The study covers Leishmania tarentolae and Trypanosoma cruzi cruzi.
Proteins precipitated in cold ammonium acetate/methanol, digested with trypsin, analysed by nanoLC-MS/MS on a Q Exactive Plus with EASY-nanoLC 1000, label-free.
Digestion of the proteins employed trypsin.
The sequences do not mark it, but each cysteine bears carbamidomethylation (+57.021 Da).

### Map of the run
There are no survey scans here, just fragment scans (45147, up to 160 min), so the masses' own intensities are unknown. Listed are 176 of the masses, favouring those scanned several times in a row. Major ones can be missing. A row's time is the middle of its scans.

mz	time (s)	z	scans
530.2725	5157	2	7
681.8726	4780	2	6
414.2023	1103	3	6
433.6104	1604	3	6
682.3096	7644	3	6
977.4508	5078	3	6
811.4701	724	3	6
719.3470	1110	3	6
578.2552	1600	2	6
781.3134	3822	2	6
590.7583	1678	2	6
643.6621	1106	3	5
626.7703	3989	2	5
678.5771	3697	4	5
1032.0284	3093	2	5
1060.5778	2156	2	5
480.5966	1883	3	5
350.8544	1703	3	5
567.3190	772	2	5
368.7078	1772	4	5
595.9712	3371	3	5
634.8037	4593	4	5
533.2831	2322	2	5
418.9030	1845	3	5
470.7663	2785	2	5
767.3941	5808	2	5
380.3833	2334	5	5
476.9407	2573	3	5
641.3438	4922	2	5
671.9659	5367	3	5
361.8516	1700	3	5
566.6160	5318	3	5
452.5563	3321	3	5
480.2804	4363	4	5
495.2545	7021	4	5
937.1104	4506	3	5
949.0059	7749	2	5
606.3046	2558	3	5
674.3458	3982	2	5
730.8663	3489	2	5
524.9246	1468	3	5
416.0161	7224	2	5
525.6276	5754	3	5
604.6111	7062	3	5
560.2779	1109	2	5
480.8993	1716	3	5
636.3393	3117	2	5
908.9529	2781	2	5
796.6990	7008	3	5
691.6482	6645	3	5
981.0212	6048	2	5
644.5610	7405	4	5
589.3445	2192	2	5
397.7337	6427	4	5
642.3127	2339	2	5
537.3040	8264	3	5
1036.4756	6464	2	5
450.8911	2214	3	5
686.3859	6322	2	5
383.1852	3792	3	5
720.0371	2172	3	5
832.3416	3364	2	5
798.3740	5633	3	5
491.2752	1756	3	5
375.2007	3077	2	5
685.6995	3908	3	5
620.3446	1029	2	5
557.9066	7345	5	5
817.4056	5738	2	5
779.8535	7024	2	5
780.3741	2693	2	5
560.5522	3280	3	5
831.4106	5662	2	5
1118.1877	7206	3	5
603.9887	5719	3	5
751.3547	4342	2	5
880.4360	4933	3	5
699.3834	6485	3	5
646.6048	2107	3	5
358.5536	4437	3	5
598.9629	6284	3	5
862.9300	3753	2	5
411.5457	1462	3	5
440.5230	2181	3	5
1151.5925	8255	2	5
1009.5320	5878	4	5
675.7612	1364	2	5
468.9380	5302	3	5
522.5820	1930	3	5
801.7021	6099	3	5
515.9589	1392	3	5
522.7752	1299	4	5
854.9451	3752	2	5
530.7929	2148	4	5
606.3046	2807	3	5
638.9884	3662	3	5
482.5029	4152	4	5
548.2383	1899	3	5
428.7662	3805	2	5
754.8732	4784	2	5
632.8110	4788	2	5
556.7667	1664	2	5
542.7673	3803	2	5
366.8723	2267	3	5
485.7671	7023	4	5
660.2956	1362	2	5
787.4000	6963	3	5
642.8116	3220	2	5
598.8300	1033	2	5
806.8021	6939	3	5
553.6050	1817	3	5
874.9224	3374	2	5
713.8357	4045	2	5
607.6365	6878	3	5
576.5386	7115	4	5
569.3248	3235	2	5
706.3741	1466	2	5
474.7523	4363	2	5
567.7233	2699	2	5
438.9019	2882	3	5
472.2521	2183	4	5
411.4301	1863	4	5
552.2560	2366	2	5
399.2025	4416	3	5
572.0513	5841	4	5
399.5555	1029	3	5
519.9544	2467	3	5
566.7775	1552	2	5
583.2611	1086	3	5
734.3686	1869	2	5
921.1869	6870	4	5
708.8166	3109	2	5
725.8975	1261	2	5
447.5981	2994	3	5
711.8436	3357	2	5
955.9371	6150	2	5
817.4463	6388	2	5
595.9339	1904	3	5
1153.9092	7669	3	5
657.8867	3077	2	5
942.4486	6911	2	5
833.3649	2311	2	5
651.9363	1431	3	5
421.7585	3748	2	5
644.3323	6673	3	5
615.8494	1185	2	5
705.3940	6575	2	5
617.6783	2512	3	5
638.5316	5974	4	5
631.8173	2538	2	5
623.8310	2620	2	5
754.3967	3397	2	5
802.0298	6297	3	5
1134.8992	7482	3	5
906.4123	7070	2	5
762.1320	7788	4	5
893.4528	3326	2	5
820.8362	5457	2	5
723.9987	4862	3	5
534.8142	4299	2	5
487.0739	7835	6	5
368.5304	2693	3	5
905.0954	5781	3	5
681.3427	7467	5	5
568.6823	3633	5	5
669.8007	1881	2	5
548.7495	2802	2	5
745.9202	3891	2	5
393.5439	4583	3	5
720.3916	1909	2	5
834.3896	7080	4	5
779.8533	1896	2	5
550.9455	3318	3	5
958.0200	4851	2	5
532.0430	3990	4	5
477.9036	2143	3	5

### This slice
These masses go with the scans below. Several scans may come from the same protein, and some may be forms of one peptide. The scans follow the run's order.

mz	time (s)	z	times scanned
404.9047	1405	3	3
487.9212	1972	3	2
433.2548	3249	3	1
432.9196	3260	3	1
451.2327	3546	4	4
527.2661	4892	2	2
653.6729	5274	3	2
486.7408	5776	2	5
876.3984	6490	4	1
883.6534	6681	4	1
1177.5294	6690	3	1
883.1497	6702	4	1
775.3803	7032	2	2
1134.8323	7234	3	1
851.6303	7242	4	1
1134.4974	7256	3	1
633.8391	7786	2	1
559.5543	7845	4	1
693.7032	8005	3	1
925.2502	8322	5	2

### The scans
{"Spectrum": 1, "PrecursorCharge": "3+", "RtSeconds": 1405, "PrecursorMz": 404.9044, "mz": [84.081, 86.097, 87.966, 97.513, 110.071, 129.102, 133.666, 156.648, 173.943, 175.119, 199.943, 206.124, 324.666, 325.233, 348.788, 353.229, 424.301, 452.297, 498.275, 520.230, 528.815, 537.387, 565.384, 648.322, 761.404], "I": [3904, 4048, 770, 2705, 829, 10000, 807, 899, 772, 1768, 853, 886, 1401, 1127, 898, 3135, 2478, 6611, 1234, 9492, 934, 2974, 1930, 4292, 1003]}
Match: RPVVLKGCQR (prob. 99%)
Protein: AB hydrolase-1 domain-containing protein (ECC02_001571, A0A7J6YFY0, Trypanosoma cruzi)
Matched peaks:
mz,ion
84.08,imm(K-17)
86.10,imm(L/I)
175.12,y1
324.67,y5(2+)
325.23,a3
353.23,b3
424.30,a4
452.30,b4
520.23,y4
537.39,a5
565.38,b5
648.32,y5
761.40,y6

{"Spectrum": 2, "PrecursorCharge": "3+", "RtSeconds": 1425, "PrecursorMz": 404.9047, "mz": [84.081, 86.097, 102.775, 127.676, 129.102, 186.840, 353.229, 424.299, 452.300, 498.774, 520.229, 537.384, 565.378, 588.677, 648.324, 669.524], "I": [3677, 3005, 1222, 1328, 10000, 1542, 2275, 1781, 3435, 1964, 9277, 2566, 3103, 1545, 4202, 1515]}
Same precursor as scan 1 and at about the same time. The peaks in common include scan 1's b3, b4, b5, y4 and y5.
Match: RPVVLKGCQR (prob. 90%)
Protein: AB hydrolase-1 domain-containing protein (ECC02_001571, A0A7J6YFY0, Trypanosoma cruzi)
Matched peaks:
mz,ion
84.08,imm(K-17)
86.10,imm(L/I)
353.23,b3
452.30,b4
520.23,y4
537.38,a5
565.38,b5
648.32,y5

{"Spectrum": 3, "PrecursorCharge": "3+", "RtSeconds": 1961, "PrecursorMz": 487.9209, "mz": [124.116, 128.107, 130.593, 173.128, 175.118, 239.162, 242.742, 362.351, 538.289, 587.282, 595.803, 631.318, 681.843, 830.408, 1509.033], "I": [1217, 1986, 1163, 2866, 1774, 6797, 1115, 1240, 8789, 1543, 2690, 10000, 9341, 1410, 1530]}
Match: VTADVEEQKRMR (prob. 90%)
Protein: Large ribosomal subunit protein bL21m (LtaPh_1407700, A0A640KH80, Leishmania tarentolae)
Matched peaks:
mz,ion
173.13,a2
175.12,y1
538.29,y8(2+)
587.28,y9-17(2+)
595.80,y9(2+)
631.32,y10(2+)
681.84,y11(2+)

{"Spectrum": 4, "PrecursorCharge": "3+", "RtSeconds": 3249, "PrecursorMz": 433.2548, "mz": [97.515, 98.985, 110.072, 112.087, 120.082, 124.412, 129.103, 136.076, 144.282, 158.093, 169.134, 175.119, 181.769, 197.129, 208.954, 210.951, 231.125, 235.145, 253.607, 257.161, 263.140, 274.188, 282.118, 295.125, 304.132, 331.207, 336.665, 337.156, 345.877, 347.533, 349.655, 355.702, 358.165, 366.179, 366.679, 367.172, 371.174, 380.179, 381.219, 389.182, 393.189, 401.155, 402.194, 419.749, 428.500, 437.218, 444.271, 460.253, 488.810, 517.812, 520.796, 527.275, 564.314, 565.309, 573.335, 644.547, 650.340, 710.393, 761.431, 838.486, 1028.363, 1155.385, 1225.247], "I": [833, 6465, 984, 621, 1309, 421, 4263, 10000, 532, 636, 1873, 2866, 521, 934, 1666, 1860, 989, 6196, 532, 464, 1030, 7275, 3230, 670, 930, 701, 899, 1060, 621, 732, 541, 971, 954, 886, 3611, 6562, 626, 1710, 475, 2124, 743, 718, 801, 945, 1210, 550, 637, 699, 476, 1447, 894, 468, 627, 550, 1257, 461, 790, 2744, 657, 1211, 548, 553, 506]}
Match: YVPVKHLADVR as its M+1 isotope (prob. 99%)
Protein: AB hydrolase-1 domain-containing protein (ECC02_001571, A0A7J6YFY0, Trypanosoma cruzi)
Matched peaks:
mz,ion
110.07,imm(H)
112.09,imm(R-17)
136.08,imm(Y)
158.09,y1-17
175.12,y1
235.15,a2
257.16,y2-17
263.14,b2
274.19,y2
355.70,y6(2+)
419.75,y7(2+)
437.22,HLAD internal
460.25,y4
517.81,y9(2+)
573.34,y5
710.39,y6
838.49,y7

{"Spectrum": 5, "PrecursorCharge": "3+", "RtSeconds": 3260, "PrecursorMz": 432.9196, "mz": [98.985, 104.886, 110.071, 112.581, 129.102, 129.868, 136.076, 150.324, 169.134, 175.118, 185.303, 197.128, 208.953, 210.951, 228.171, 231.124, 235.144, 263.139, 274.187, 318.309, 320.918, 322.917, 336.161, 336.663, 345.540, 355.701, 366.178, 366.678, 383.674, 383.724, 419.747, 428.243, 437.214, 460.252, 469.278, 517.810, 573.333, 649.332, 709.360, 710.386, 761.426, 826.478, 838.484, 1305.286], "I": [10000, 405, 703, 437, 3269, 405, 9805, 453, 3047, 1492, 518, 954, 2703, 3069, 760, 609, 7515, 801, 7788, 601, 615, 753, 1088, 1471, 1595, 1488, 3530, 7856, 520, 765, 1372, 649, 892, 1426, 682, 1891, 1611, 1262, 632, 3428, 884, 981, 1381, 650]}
Match: YVPVKHLADVR (prob. 99%)
Protein: AB hydrolase-1 domain-containing protein (ECC02_001571, A0A7J6YFY0, Trypanosoma cruzi)
Matched peaks:
mz,ion
110.07,imm(H)
136.08,imm(Y)
169.13,VP-28 internal
175.12,y1
197.13,VP internal
228.17,VK internal
235.14,a2
263.14,b2
274.19,y2
345.54,y9(3+)
355.70,y6(2+)
419.75,y7(2+)
437.21,HLAD internal
460.25,y4
469.28,y8(2+)
517.81,y9(2+)
573.33,y5
710.39,y6
838.48,y7

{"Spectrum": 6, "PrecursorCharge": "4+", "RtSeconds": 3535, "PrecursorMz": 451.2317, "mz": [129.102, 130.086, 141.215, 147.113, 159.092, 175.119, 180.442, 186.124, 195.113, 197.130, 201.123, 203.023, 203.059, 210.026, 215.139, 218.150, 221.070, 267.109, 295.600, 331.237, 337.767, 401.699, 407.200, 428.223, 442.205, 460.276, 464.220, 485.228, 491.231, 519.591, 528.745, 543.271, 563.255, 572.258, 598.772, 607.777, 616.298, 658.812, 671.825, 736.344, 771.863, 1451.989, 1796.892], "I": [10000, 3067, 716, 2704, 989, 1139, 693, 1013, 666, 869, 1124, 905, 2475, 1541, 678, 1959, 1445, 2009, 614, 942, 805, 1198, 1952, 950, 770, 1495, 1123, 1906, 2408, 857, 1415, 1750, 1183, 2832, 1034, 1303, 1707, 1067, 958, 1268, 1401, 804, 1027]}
Match: HEEIFRDESAKEIAK (prob. 99%)
Protein: AB hydrolase-1 domain-containing protein (ECC02_001571, A0A7J6YFY0, Trypanosoma cruzi)
Matched peaks:
mz,ion
129.10,y1-18
130.09,y1-17
147.11,y1
201.12,y2-17
218.15,y2
267.11,b2
331.24,y3
460.28,y4
464.22,b7(2+)
491.23,b12(3+)
528.75,b8(2+)
563.26,b9-18(2+)
572.26,b9(2+)
598.77,b10-18(2+)
607.78,b10(2+)
671.83,b11(2+)
736.34,b12(2+)

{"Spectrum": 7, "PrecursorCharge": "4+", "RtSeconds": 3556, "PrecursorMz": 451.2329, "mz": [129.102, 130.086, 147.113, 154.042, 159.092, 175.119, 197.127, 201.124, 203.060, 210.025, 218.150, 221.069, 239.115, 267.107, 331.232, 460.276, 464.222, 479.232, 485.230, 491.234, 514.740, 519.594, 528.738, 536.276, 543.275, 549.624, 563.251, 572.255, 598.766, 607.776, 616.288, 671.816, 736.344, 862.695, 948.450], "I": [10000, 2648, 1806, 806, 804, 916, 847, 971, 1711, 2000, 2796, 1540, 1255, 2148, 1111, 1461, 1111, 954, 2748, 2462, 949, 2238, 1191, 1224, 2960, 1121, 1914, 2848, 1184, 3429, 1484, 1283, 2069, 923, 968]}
Same precursor as scan 6 and at about the same time. The peaks in common include scan 6's b10(2+), b11(2+), b12(2+), b12(3+), y1, y2, y3 and y4.
Match: HEEIFRDESAKEIAK (prob. 99%)
Protein: AB hydrolase-1 domain-containing protein (ECC02_001571, A0A7J6YFY0, Trypanosoma cruzi)
Matched peaks:
mz,ion
129.10,y1-18
130.09,y1-17
147.11,y1
201.12,y2-17
218.15,y2
239.12,a2
267.11,b2
331.23,y3
460.28,y4
464.22,b7(2+)
491.23,b12(3+)
528.74,b8(2+)
563.25,b9-18(2+)
572.26,b9(2+)
598.77,b10-18(2+)
607.78,b10(2+)
671.82,b11(2+)
736.34,b12(2+)

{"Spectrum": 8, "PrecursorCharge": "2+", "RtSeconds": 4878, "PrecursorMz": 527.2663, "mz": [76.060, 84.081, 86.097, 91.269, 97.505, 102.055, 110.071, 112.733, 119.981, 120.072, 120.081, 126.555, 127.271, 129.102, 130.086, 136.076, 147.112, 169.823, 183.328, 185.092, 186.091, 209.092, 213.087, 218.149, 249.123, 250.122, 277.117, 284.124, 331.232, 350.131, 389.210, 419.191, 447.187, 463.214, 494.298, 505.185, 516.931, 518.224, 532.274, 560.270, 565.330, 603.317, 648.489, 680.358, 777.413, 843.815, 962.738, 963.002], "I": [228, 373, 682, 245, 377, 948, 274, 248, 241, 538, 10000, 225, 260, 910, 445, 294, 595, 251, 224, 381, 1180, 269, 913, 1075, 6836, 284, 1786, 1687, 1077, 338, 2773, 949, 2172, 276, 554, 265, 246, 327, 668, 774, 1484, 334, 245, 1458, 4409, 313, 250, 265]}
Match: FEPDAYIAK (prob. 99%)
Protein: AB hydrolase-1 domain-containing protein (ECC02_001571, A0A7J6YFY0, Trypanosoma cruzi)
Matched peaks:
mz,ion
84.08,imm(K-17)
86.10,imm(L/I)
102.06,imm(E)
120.08,imm(F)
129.10,y1-18
130.09,y1-17
136.08,imm(Y)
147.11,y1
185.09,PD-28 internal
213.09,PD internal
218.15,y2
249.12,a2
277.12,b2
284.12,PDA internal
331.23,y3
350.13,DAY internal
389.21,y7(2+)
447.19,PDAY internal
463.21,DAYI internal
494.30,y4
560.27,PDAYI internal
565.33,y5
680.36,y6
777.41,y7

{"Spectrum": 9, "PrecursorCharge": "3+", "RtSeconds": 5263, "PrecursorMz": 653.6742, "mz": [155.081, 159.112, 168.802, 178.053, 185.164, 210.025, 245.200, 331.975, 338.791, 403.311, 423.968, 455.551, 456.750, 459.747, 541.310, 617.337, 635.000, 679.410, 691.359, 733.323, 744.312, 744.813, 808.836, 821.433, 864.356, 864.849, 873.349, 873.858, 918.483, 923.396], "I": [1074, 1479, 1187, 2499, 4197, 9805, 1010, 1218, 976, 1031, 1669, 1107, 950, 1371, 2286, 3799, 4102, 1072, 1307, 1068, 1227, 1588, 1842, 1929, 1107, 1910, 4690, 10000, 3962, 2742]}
Match: VRVADKQDEPGFPTPFR (prob. 90%)
Protein: Uncharacterized protein (C3747_85g935c, A0A2V2WKB0, Trypanosoma cruzi)
Matched peaks:
mz,ion
456.75,b8(2+)
459.75,y8(2+)
541.31,b5
617.34,y5
821.43,y7
918.48,y8

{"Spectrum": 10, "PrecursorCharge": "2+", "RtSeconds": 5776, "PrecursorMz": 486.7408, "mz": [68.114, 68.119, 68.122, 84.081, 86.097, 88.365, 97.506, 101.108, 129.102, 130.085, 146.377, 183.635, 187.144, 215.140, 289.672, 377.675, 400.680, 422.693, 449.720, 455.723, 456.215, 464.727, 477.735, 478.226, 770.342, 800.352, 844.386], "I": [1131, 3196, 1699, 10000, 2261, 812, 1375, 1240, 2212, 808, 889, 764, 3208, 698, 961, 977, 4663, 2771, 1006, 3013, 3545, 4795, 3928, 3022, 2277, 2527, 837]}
Match: no confident match

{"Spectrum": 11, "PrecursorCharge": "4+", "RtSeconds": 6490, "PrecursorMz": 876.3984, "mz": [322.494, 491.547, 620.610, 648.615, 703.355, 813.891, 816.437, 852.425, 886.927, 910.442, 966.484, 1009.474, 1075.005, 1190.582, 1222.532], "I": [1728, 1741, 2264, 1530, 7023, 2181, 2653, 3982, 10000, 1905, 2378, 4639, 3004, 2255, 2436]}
Match: YEQAAAEMSQLMMSSAPANTQADSAEGGDQRKK as its M+1 isotope (prob. 60%); or anything else (prob. 40%)
Protein: AB hydrolase-1 domain-containing protein (ECC02_001571, A0A7J6YFY0, Trypanosoma cruzi), if the peptide is right
Matched peaks:
mz,ion
886.93,y17(2+)
1009.47,y20(2+)
1075.01,y21(2+)
1190.58,y11
1222.53,b11

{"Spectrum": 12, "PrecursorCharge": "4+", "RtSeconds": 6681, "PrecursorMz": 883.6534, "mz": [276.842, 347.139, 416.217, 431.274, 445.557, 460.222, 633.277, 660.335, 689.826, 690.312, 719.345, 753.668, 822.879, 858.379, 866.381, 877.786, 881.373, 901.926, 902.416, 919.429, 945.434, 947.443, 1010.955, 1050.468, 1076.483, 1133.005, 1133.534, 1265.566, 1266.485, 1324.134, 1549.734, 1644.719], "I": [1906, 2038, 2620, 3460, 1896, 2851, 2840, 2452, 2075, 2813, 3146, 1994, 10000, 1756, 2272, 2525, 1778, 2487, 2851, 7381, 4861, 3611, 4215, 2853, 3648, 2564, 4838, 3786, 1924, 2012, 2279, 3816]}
Match: RYEQAAAEMSQLMMSSAPANTQADSAEGGDQRK as its M+2 isotope (prob. 90%)
Protein: AB hydrolase-1 domain-containing protein (ECC02_001571, A0A7J6YFY0, Trypanosoma cruzi)
Matched peaks:
mz,ion
347.14,MSQ internal
431.27,y3
460.22,b8(2+)
633.28,b11(2+)
660.34,y6
689.83,b12(2+)
719.35,b6
822.88,y16(2+)
901.93,y18(2+)
902.42,b8-17
919.43,b8
945.43,y19(2+)
947.44,y9
1010.96,y20(2+)
1050.47,b9
1076.48,y21(2+)
1133.01,y22(2+)
1133.53,y11
1265.57,b11

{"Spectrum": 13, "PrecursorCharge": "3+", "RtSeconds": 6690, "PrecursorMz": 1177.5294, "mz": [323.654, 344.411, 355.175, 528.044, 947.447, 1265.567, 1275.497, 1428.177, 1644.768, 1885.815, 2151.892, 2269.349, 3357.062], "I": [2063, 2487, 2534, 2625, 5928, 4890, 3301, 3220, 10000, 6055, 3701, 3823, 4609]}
Match: RYEQAAAEMSQLMMSSAPANTQADSAEGGDQRK as its M+1 isotope (prob. 60%); or anything else (prob. 40%)
Protein: AB hydrolase-1 domain-containing protein (ECC02_001571, A0A7J6YFY0, Trypanosoma cruzi), if the peptide is right
Matched peaks:
mz,ion
947.45,y9
1265.57,b11
1644.77,y16
1885.82,b17

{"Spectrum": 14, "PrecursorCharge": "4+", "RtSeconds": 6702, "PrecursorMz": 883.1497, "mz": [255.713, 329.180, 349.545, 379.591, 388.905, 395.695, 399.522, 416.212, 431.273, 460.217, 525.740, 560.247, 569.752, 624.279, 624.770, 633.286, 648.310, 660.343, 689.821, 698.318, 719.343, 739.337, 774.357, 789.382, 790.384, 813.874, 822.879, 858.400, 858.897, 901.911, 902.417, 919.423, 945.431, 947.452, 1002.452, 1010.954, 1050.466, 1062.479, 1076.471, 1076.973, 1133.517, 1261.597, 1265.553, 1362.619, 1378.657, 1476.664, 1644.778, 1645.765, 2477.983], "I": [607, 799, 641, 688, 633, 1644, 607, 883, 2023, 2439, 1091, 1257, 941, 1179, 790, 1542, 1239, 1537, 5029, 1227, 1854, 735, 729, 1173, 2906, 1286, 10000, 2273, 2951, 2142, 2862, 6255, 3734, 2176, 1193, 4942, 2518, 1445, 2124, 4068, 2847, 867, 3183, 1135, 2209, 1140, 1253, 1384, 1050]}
Match: RYEQAAAEMSQLMMSSAPANTQADSAEGGDQRK (prob. 99%)
Protein: AB hydrolase-1 domain-containing protein (ECC02_001571, A0A7J6YFY0, Trypanosoma cruzi)
Matched peaks:
mz,ion
329.18,SQL internal
395.70,b7(2+)
431.27,y3
460.22,b8(2+)
525.74,b9(2+)
560.25,b4-17
624.28,b11-18(2+)
624.77,b11-17(2+)
633.29,b11(2+)
648.31,b5
660.34,y6
689.82,b12(2+)
719.34,b6
774.36,y15(2+)
789.38,y7
790.38,b7
813.87,y16-18(2+)
822.88,y16(2+)
858.40,y17(2+)
858.90,y17(2+) 13C
901.91,y18(2+)
902.42,y18(2+) 13C
919.42,b8
945.43,y19(2+)
947.45,y9
1002.45,y20-17(2+)
1010.95,y20(2+)
1050.47,b9
1062.48,y10
1076.47,y21(2+)
1076.97,y21(2+) 13C
1133.52,y11
1265.55,b11
1362.62,y13
1378.66,b12
1476.66,y14
1644.78,y16

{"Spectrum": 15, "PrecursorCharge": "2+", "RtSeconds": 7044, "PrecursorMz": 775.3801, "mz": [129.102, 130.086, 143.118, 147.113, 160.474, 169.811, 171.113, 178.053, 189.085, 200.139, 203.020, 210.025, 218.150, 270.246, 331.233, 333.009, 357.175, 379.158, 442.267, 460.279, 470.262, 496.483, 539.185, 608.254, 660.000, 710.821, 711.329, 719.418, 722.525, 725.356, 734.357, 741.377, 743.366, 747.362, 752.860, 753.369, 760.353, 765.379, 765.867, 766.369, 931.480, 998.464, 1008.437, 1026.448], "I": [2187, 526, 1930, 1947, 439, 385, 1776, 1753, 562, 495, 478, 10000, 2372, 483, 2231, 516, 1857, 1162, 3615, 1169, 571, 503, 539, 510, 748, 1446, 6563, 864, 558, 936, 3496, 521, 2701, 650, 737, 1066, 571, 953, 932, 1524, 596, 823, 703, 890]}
Match: no peptide assigned

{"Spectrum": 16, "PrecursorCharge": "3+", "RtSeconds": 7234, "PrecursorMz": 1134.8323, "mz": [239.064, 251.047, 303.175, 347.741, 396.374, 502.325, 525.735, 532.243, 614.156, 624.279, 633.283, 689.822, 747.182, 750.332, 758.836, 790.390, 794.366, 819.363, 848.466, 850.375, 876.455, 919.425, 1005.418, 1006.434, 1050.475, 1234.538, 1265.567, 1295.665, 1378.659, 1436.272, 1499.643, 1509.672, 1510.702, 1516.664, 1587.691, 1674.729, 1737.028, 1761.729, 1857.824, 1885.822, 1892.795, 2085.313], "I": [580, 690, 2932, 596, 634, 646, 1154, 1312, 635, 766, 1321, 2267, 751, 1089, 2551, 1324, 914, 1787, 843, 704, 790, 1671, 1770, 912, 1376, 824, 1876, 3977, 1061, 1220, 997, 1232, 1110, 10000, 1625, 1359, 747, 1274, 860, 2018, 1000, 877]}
Match: RYEQAAAEMSQLMMSSAPANTQADSAEGGDQR as its M+1 isotope (prob. 90%)
Protein: AB hydrolase-1 domain-containing protein (ECC02_001571, A0A7J6YFY0, Trypanosoma cruzi)
Matched peaks:
mz,ion
303.18,y2
525.74,b9(2+)
532.24,y5
624.28,b11-18(2+)
633.28,b11(2+)
689.82,b12(2+)
750.33,y15-17(2+)
758.84,y15(2+)
790.39,b7
794.37,y16(2+)
819.36,y8
919.43,b8
1005.42,y10
1050.48,b9
1234.54,y12
1265.57,b11
1378.66,b12
1499.64,y15-17
1509.67,b13
1516.66,y15
1587.69,y16
1674.73,y17
1761.73,y18
1857.82,a17
1885.82,b17
1892.80,y19

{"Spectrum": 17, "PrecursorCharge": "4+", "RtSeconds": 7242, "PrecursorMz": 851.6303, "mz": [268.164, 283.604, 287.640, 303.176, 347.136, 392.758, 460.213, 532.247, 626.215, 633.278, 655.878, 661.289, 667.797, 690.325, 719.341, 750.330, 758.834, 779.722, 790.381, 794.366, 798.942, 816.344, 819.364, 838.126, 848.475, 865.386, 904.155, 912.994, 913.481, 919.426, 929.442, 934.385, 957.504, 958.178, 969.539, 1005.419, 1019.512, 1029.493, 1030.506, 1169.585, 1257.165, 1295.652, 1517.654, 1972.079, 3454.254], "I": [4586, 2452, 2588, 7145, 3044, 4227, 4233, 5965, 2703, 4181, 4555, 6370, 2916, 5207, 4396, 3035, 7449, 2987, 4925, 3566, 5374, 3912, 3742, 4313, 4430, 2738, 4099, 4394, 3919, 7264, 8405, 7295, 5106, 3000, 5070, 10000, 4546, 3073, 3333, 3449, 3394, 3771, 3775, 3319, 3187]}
Match: RYEQAAAEMSQLMMSSAPANTQADSAEGGDQR as its M+2 isotope (prob. 90%)
Protein: AB hydrolase-1 domain-containing protein (ECC02_001571, A0A7J6YFY0, Trypanosoma cruzi)
Matched peaks:
mz,ion
303.18,y2
347.14,MSQ internal
460.21,b8(2+)
532.25,y5
633.28,b11(2+)
661.29,y6
719.34,b6
750.33,y15-17(2+)
758.83,y15(2+)
790.38,b7
794.37,y16(2+)
819.36,y8
919.43,b8
934.39,y9
1005.42,y10

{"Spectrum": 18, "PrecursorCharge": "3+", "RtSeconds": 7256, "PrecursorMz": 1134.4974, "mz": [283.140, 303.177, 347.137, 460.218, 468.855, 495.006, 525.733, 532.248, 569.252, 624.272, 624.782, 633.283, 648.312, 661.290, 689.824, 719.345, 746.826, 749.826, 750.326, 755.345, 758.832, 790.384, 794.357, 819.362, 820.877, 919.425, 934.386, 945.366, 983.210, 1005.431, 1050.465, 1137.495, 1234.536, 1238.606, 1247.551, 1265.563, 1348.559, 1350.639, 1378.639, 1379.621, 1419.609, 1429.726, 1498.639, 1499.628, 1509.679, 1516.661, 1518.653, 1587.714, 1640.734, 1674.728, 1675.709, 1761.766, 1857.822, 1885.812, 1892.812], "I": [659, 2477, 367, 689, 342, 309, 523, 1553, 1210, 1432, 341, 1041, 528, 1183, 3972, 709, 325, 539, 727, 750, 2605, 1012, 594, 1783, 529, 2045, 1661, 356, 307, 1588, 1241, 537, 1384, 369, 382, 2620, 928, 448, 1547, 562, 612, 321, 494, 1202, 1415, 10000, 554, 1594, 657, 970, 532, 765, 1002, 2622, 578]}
Against scan 14, the neutral mass is about 128.10 Da lighter. Shared peaks include scan 14's b8, b8(2+), b9, b9(2+), b11, b11(2+), b12 and b12(2+). Shifted by that mass: that scan's y3 to 303.18 (y2 here), y6 to 532.25 (y5 here), y7 to 661.29 (y6 here), y9 to 819.36 (y8 here), y10 to 934.39 (y9 here).
Match: RYEQAAAEMSQLMMSSAPANTQADSAEGGDQR (prob. 99%)
Protein: AB hydrolase-1 domain-containing protein (ECC02_001571, A0A7J6YFY0, Trypanosoma cruzi)
Matched peaks:
mz,ion
283.14,PAN internal
303.18,y2
347.14,MSQ internal
460.22,b8(2+)
525.73,b9(2+)
532.25,y5
569.25,b10(2+)
624.27,b11-18(2+)
633.28,b11(2+)
648.31,b5
661.29,y6
689.82,b12(2+)
719.35,b6
746.83,b13-17(2+)
749.83,y15-18(2+)
750.33,y15-17(2+)
755.35,b13(2+)
758.83,y15(2+)
790.38,b7
794.36,y16(2+)
819.36,y8
820.88,b14(2+)
919.43,b8
934.39,y9
1005.43,y10
1050.47,b9
1137.50,b10
1234.54,y12
1247.55,b11-18
1265.56,b11
1348.56,y13
1350.64,a12
1378.64,b12
1419.61,y14
1498.64,y15-18
1499.63,y15-17
1509.68,b13
1516.66,y15
1587.71,y16
1640.73,b14
1674.73,y17
1761.77,y18
1857.82,a17
1885.81,b17
1892.81,y19

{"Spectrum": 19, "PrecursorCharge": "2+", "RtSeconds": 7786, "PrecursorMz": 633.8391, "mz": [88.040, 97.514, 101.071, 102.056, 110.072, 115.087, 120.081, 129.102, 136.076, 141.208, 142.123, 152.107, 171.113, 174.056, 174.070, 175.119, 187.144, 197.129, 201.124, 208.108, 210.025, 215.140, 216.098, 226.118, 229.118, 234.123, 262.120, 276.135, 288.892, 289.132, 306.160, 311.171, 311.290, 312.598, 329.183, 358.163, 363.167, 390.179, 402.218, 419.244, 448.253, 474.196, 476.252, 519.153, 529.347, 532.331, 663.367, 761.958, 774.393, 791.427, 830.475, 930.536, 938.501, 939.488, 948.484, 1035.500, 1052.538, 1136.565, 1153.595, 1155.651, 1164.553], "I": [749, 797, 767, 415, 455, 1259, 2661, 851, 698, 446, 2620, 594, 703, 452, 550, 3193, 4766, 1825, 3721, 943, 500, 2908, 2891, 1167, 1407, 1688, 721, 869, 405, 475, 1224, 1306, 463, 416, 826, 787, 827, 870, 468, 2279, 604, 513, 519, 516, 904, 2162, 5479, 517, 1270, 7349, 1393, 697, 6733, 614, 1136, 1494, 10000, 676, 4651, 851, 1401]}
Match: ITNFQMLLMR (prob. 99%)
Protein: Uncharacterized protein (C3747_85g935c, A0A2V2WKB0, Trypanosoma cruzi)
Matched peaks:
mz,ion
101.07,imm(Q)
120.08,imm(F)
175.12,y1
187.14,a2
197.13,b2-18
215.14,b2
216.10,TN internal
234.12,NF-28 internal
262.12,NF internal
276.14,FQ internal
289.13,y2-17
306.16,y2
311.17,b3-18
329.18,b3
363.17,TNF internal
390.18,NFQ internal
402.22,y3-17
419.24,y3
448.25,a4
476.25,b4
532.33,y4
663.37,y5
774.39,y6-17
791.43,y6
938.50,y7
1035.50,y8-17
1052.54,y8
1136.57,y9-17
1153.60,y9

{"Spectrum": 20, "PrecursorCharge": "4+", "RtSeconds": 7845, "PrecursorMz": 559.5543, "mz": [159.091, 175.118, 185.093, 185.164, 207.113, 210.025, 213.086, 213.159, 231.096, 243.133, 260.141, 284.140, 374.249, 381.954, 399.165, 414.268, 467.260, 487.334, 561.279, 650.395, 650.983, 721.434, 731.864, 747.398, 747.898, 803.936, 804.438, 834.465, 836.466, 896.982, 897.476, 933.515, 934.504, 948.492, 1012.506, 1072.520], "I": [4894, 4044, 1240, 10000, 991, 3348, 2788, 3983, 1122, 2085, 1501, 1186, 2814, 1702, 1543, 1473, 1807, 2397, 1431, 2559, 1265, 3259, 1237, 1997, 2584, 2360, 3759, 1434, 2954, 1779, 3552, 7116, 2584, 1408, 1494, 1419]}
Match: VLETWLQRFEPDAYIAKR (prob. 99%)
Protein: AB hydrolase-1 domain-containing protein (ECC02_001571, A0A7J6YFY0, Trypanosoma cruzi)
Matched peaks:
mz,ion
159.09,imm(W)
175.12,y1
185.09,PD-28 internal
185.16,a2
213.09,PD internal
213.16,b2
231.10,ET internal
243.13,LE internal
374.25,y3
467.26,y8(2+)
487.33,y4
561.28,QRFE internal
650.40,y5
721.43,y6
747.40,y12(2+)
747.90,y12(2+) 13C
803.94,y13(2+)
804.44,y13(2+) 13C
836.47,y7
896.98,y14(2+)
897.48,y14(2+) 13C
933.52,y8

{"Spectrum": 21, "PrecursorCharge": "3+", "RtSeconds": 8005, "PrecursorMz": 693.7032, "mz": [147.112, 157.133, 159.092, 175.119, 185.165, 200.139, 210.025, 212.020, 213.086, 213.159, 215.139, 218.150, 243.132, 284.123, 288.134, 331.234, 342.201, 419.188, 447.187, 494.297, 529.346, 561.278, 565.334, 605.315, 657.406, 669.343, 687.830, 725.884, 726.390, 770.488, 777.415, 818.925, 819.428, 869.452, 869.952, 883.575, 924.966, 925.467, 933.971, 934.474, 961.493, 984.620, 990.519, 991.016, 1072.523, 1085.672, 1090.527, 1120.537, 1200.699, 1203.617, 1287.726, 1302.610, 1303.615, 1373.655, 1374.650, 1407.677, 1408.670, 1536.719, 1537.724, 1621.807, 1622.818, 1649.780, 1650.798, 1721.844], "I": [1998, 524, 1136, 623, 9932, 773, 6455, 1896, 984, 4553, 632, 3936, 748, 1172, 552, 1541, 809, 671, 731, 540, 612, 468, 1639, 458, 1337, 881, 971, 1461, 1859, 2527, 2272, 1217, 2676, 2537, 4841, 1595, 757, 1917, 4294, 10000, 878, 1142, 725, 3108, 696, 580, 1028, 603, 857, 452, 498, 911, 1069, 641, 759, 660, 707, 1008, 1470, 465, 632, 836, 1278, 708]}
Against scan 20, the neutral mass is about 156.10 Da lighter. Shared peaks include scan 20's b2. Moved by the same mass: scan 20's y3 to 218.15 (y2 here), y4 to 331.23 (y3 here), y5 to 494.30 (y4 here), y6 to 565.33 (y5 here), y8 to 777.42 (y7 here).
Match: VLETWLQRFEPDAYIAK (prob. 99%)
Protein: AB hydrolase-1 domain-containing protein (ECC02_001571, A0A7J6YFY0, Trypanosoma cruzi)
Matched peaks:
mz,ion
147.11,y1
159.09,imm(W)
185.17,a2
200.14,y2-18
213.09,PD internal
213.16,b2
215.14,LE-28 internal
218.15,y2
243.13,LE internal
284.12,PDA internal
288.13,TW internal
331.23,y3
342.20,b3
447.19,PDAY internal
494.30,y4
561.28,QRFE internal
565.33,y5
605.32,y10(2+)
669.34,y11(2+)
725.88,y12(2+)
726.39,y12(2+) 13C
777.42,y7
818.93,y13(2+)
869.45,y14(2+)
869.95,y14(2+) 13C
924.97,y15-18(2+)
925.47,y15-17(2+)
933.97,y15(2+)
990.52,y16(2+)

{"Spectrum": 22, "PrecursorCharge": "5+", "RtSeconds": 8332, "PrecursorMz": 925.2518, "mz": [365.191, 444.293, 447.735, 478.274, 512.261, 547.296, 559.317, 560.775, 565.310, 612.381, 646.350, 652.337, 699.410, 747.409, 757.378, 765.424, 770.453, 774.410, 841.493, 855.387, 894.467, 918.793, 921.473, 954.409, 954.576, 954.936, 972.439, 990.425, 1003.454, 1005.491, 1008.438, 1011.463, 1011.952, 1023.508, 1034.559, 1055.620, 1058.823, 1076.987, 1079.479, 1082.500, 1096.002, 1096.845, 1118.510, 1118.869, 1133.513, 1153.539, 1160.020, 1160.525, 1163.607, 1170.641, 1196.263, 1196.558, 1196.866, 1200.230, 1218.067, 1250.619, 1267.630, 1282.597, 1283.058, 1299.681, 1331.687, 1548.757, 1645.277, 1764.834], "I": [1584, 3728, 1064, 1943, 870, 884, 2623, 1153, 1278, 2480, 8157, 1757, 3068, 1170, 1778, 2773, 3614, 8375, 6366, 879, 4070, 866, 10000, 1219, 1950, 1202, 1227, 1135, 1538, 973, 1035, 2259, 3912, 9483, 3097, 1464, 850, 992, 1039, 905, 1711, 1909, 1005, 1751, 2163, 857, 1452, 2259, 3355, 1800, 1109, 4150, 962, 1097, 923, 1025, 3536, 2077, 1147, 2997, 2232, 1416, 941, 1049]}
Match: HNLISSLEEPFPCPAEADKSLYHDYLFNPAEIFQSDGLVR as its M+3 isotope (prob. 75%); or HNLISSLEEPFPCPAEADKSLYHDYLFN(deam)PAEIFQSDGLVR as its M+2 isotope (prob. 15%)
Protein: AB hydrolase-1 domain-containing protein (ECC02_001571, A0A7J6YFY0, Trypanosoma cruzi)
Matched peaks (top candidate):
mz,ion
365.19,b3
444.29,y4
447.74,b8(2+)
478.27,b4
512.26,b9(2+)
547.30,b5-18
559.32,y5
560.78,b10(2+)
565.31,b5
646.35,y6
652.34,b6
747.41,b7-18
757.38,y7-17
765.42,b7
774.41,y7
894.47,b8
921.47,y8
1005.49,b9-18
1023.51,b9
1034.56,y9
1058.82,b27(3+)
1096.85,b28(3+)
1163.61,y10
1250.62,b11-17
1267.63,b11
1282.60,b33(3+)
1331.69,y12

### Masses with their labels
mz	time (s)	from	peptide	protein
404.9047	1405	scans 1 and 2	RPVVLKGCQR	AB hydrolase-1 domain-containing protein (A0A7J6YFY0)
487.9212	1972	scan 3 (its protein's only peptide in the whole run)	VTADVEEQKRMR	Large ribosomal subunit protein bL21m (A0A640KH80) (rests on one peptide)
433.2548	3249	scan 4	YVPVKHLADVR as its M+1 isotope	AB hydrolase-1 domain-containing protein (A0A7J6YFY0)
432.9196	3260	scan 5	YVPVKHLADVR	AB hydrolase-1 domain-containing protein (A0A7J6YFY0)
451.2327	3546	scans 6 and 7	HEEIFRDESAKEIAK	AB hydrolase-1 domain-containing protein (A0A7J6YFY0)
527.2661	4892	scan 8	FEPDAYIAK	AB hydrolase-1 domain-containing protein (A0A7J6YFY0)
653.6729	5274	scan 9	VRVADKQDEPGFPTPFR	Uncharacterized protein (A0A2V2WKB0)
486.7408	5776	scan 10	unlabelled	-
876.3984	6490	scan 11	YEQAAAEMSQLMMSSAPANTQADSAEGGDQRKK as its M+1 isotope (uncertain)	AB hydrolase-1 domain-containing protein (A0A7J6YFY0), if the peptide is right
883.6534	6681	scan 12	RYEQAAAEMSQLMMSSAPANTQADSAEGGDQRK as its M+2 isotope	AB hydrolase-1 domain-containing protein (A0A7J6YFY0)
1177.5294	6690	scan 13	RYEQAAAEMSQLMMSSAPANTQADSAEGGDQRK as its M+1 isotope (uncertain)	AB hydrolase-1 domain-containing protein (A0A7J6YFY0), if the peptide is right
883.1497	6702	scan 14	RYEQAAAEMSQLMMSSAPANTQADSAEGGDQRK	AB hydrolase-1 domain-containing protein (A0A7J6YFY0)
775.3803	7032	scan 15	unlabelled	-
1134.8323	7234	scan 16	RYEQAAAEMSQLMMSSAPANTQADSAEGGDQR as its M+1 isotope	AB hydrolase-1 domain-containing protein (A0A7J6YFY0)
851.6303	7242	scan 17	RYEQAAAEMSQLMMSSAPANTQADSAEGGDQR as its M+2 isotope	AB hydrolase-1 domain-containing protein (A0A7J6YFY0)
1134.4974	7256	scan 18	RYEQAAAEMSQLMMSSAPANTQADSAEGGDQR	AB hydrolase-1 domain-containing protein (A0A7J6YFY0)
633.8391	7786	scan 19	ITNFQMLLMR	Uncharacterized protein (A0A2V2WKB0)
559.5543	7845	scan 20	VLETWLQRFEPDAYIAKR	AB hydrolase-1 domain-containing protein (A0A7J6YFY0)
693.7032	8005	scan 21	VLETWLQRFEPDAYIAK	AB hydrolase-1 domain-containing protein (A0A7J6YFY0)
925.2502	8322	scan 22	HNLISSLEEPFPCPAEADKSLYHDYLFNPAEIFQSDGLVR as its M+3 isotope (uncertain)	AB hydrolase-1 domain-containing protein (A0A7J6YFY0)

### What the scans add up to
- Scans 1, 2, 4, 5, 6, 7, 8, 12, 14, 16, 17, 18, 20, 21 and 22: 9 peptides of AB hydrolase-1 domain-containing protein (ECC02_001571, A0A7J6YFY0, Trypanosoma cruzi). These scans cover residues 213-252, 257-267 and 294-368 of its 377 residues. Scans 11 and 13 may belong here too.
- Scans 9 and 19: 2 peptides of Uncharacterized protein (C3747_85g935c, A0A2V2WKB0, Trypanosoma cruzi). These scans cover residues 12-21 and 86-102 of its 102 residues.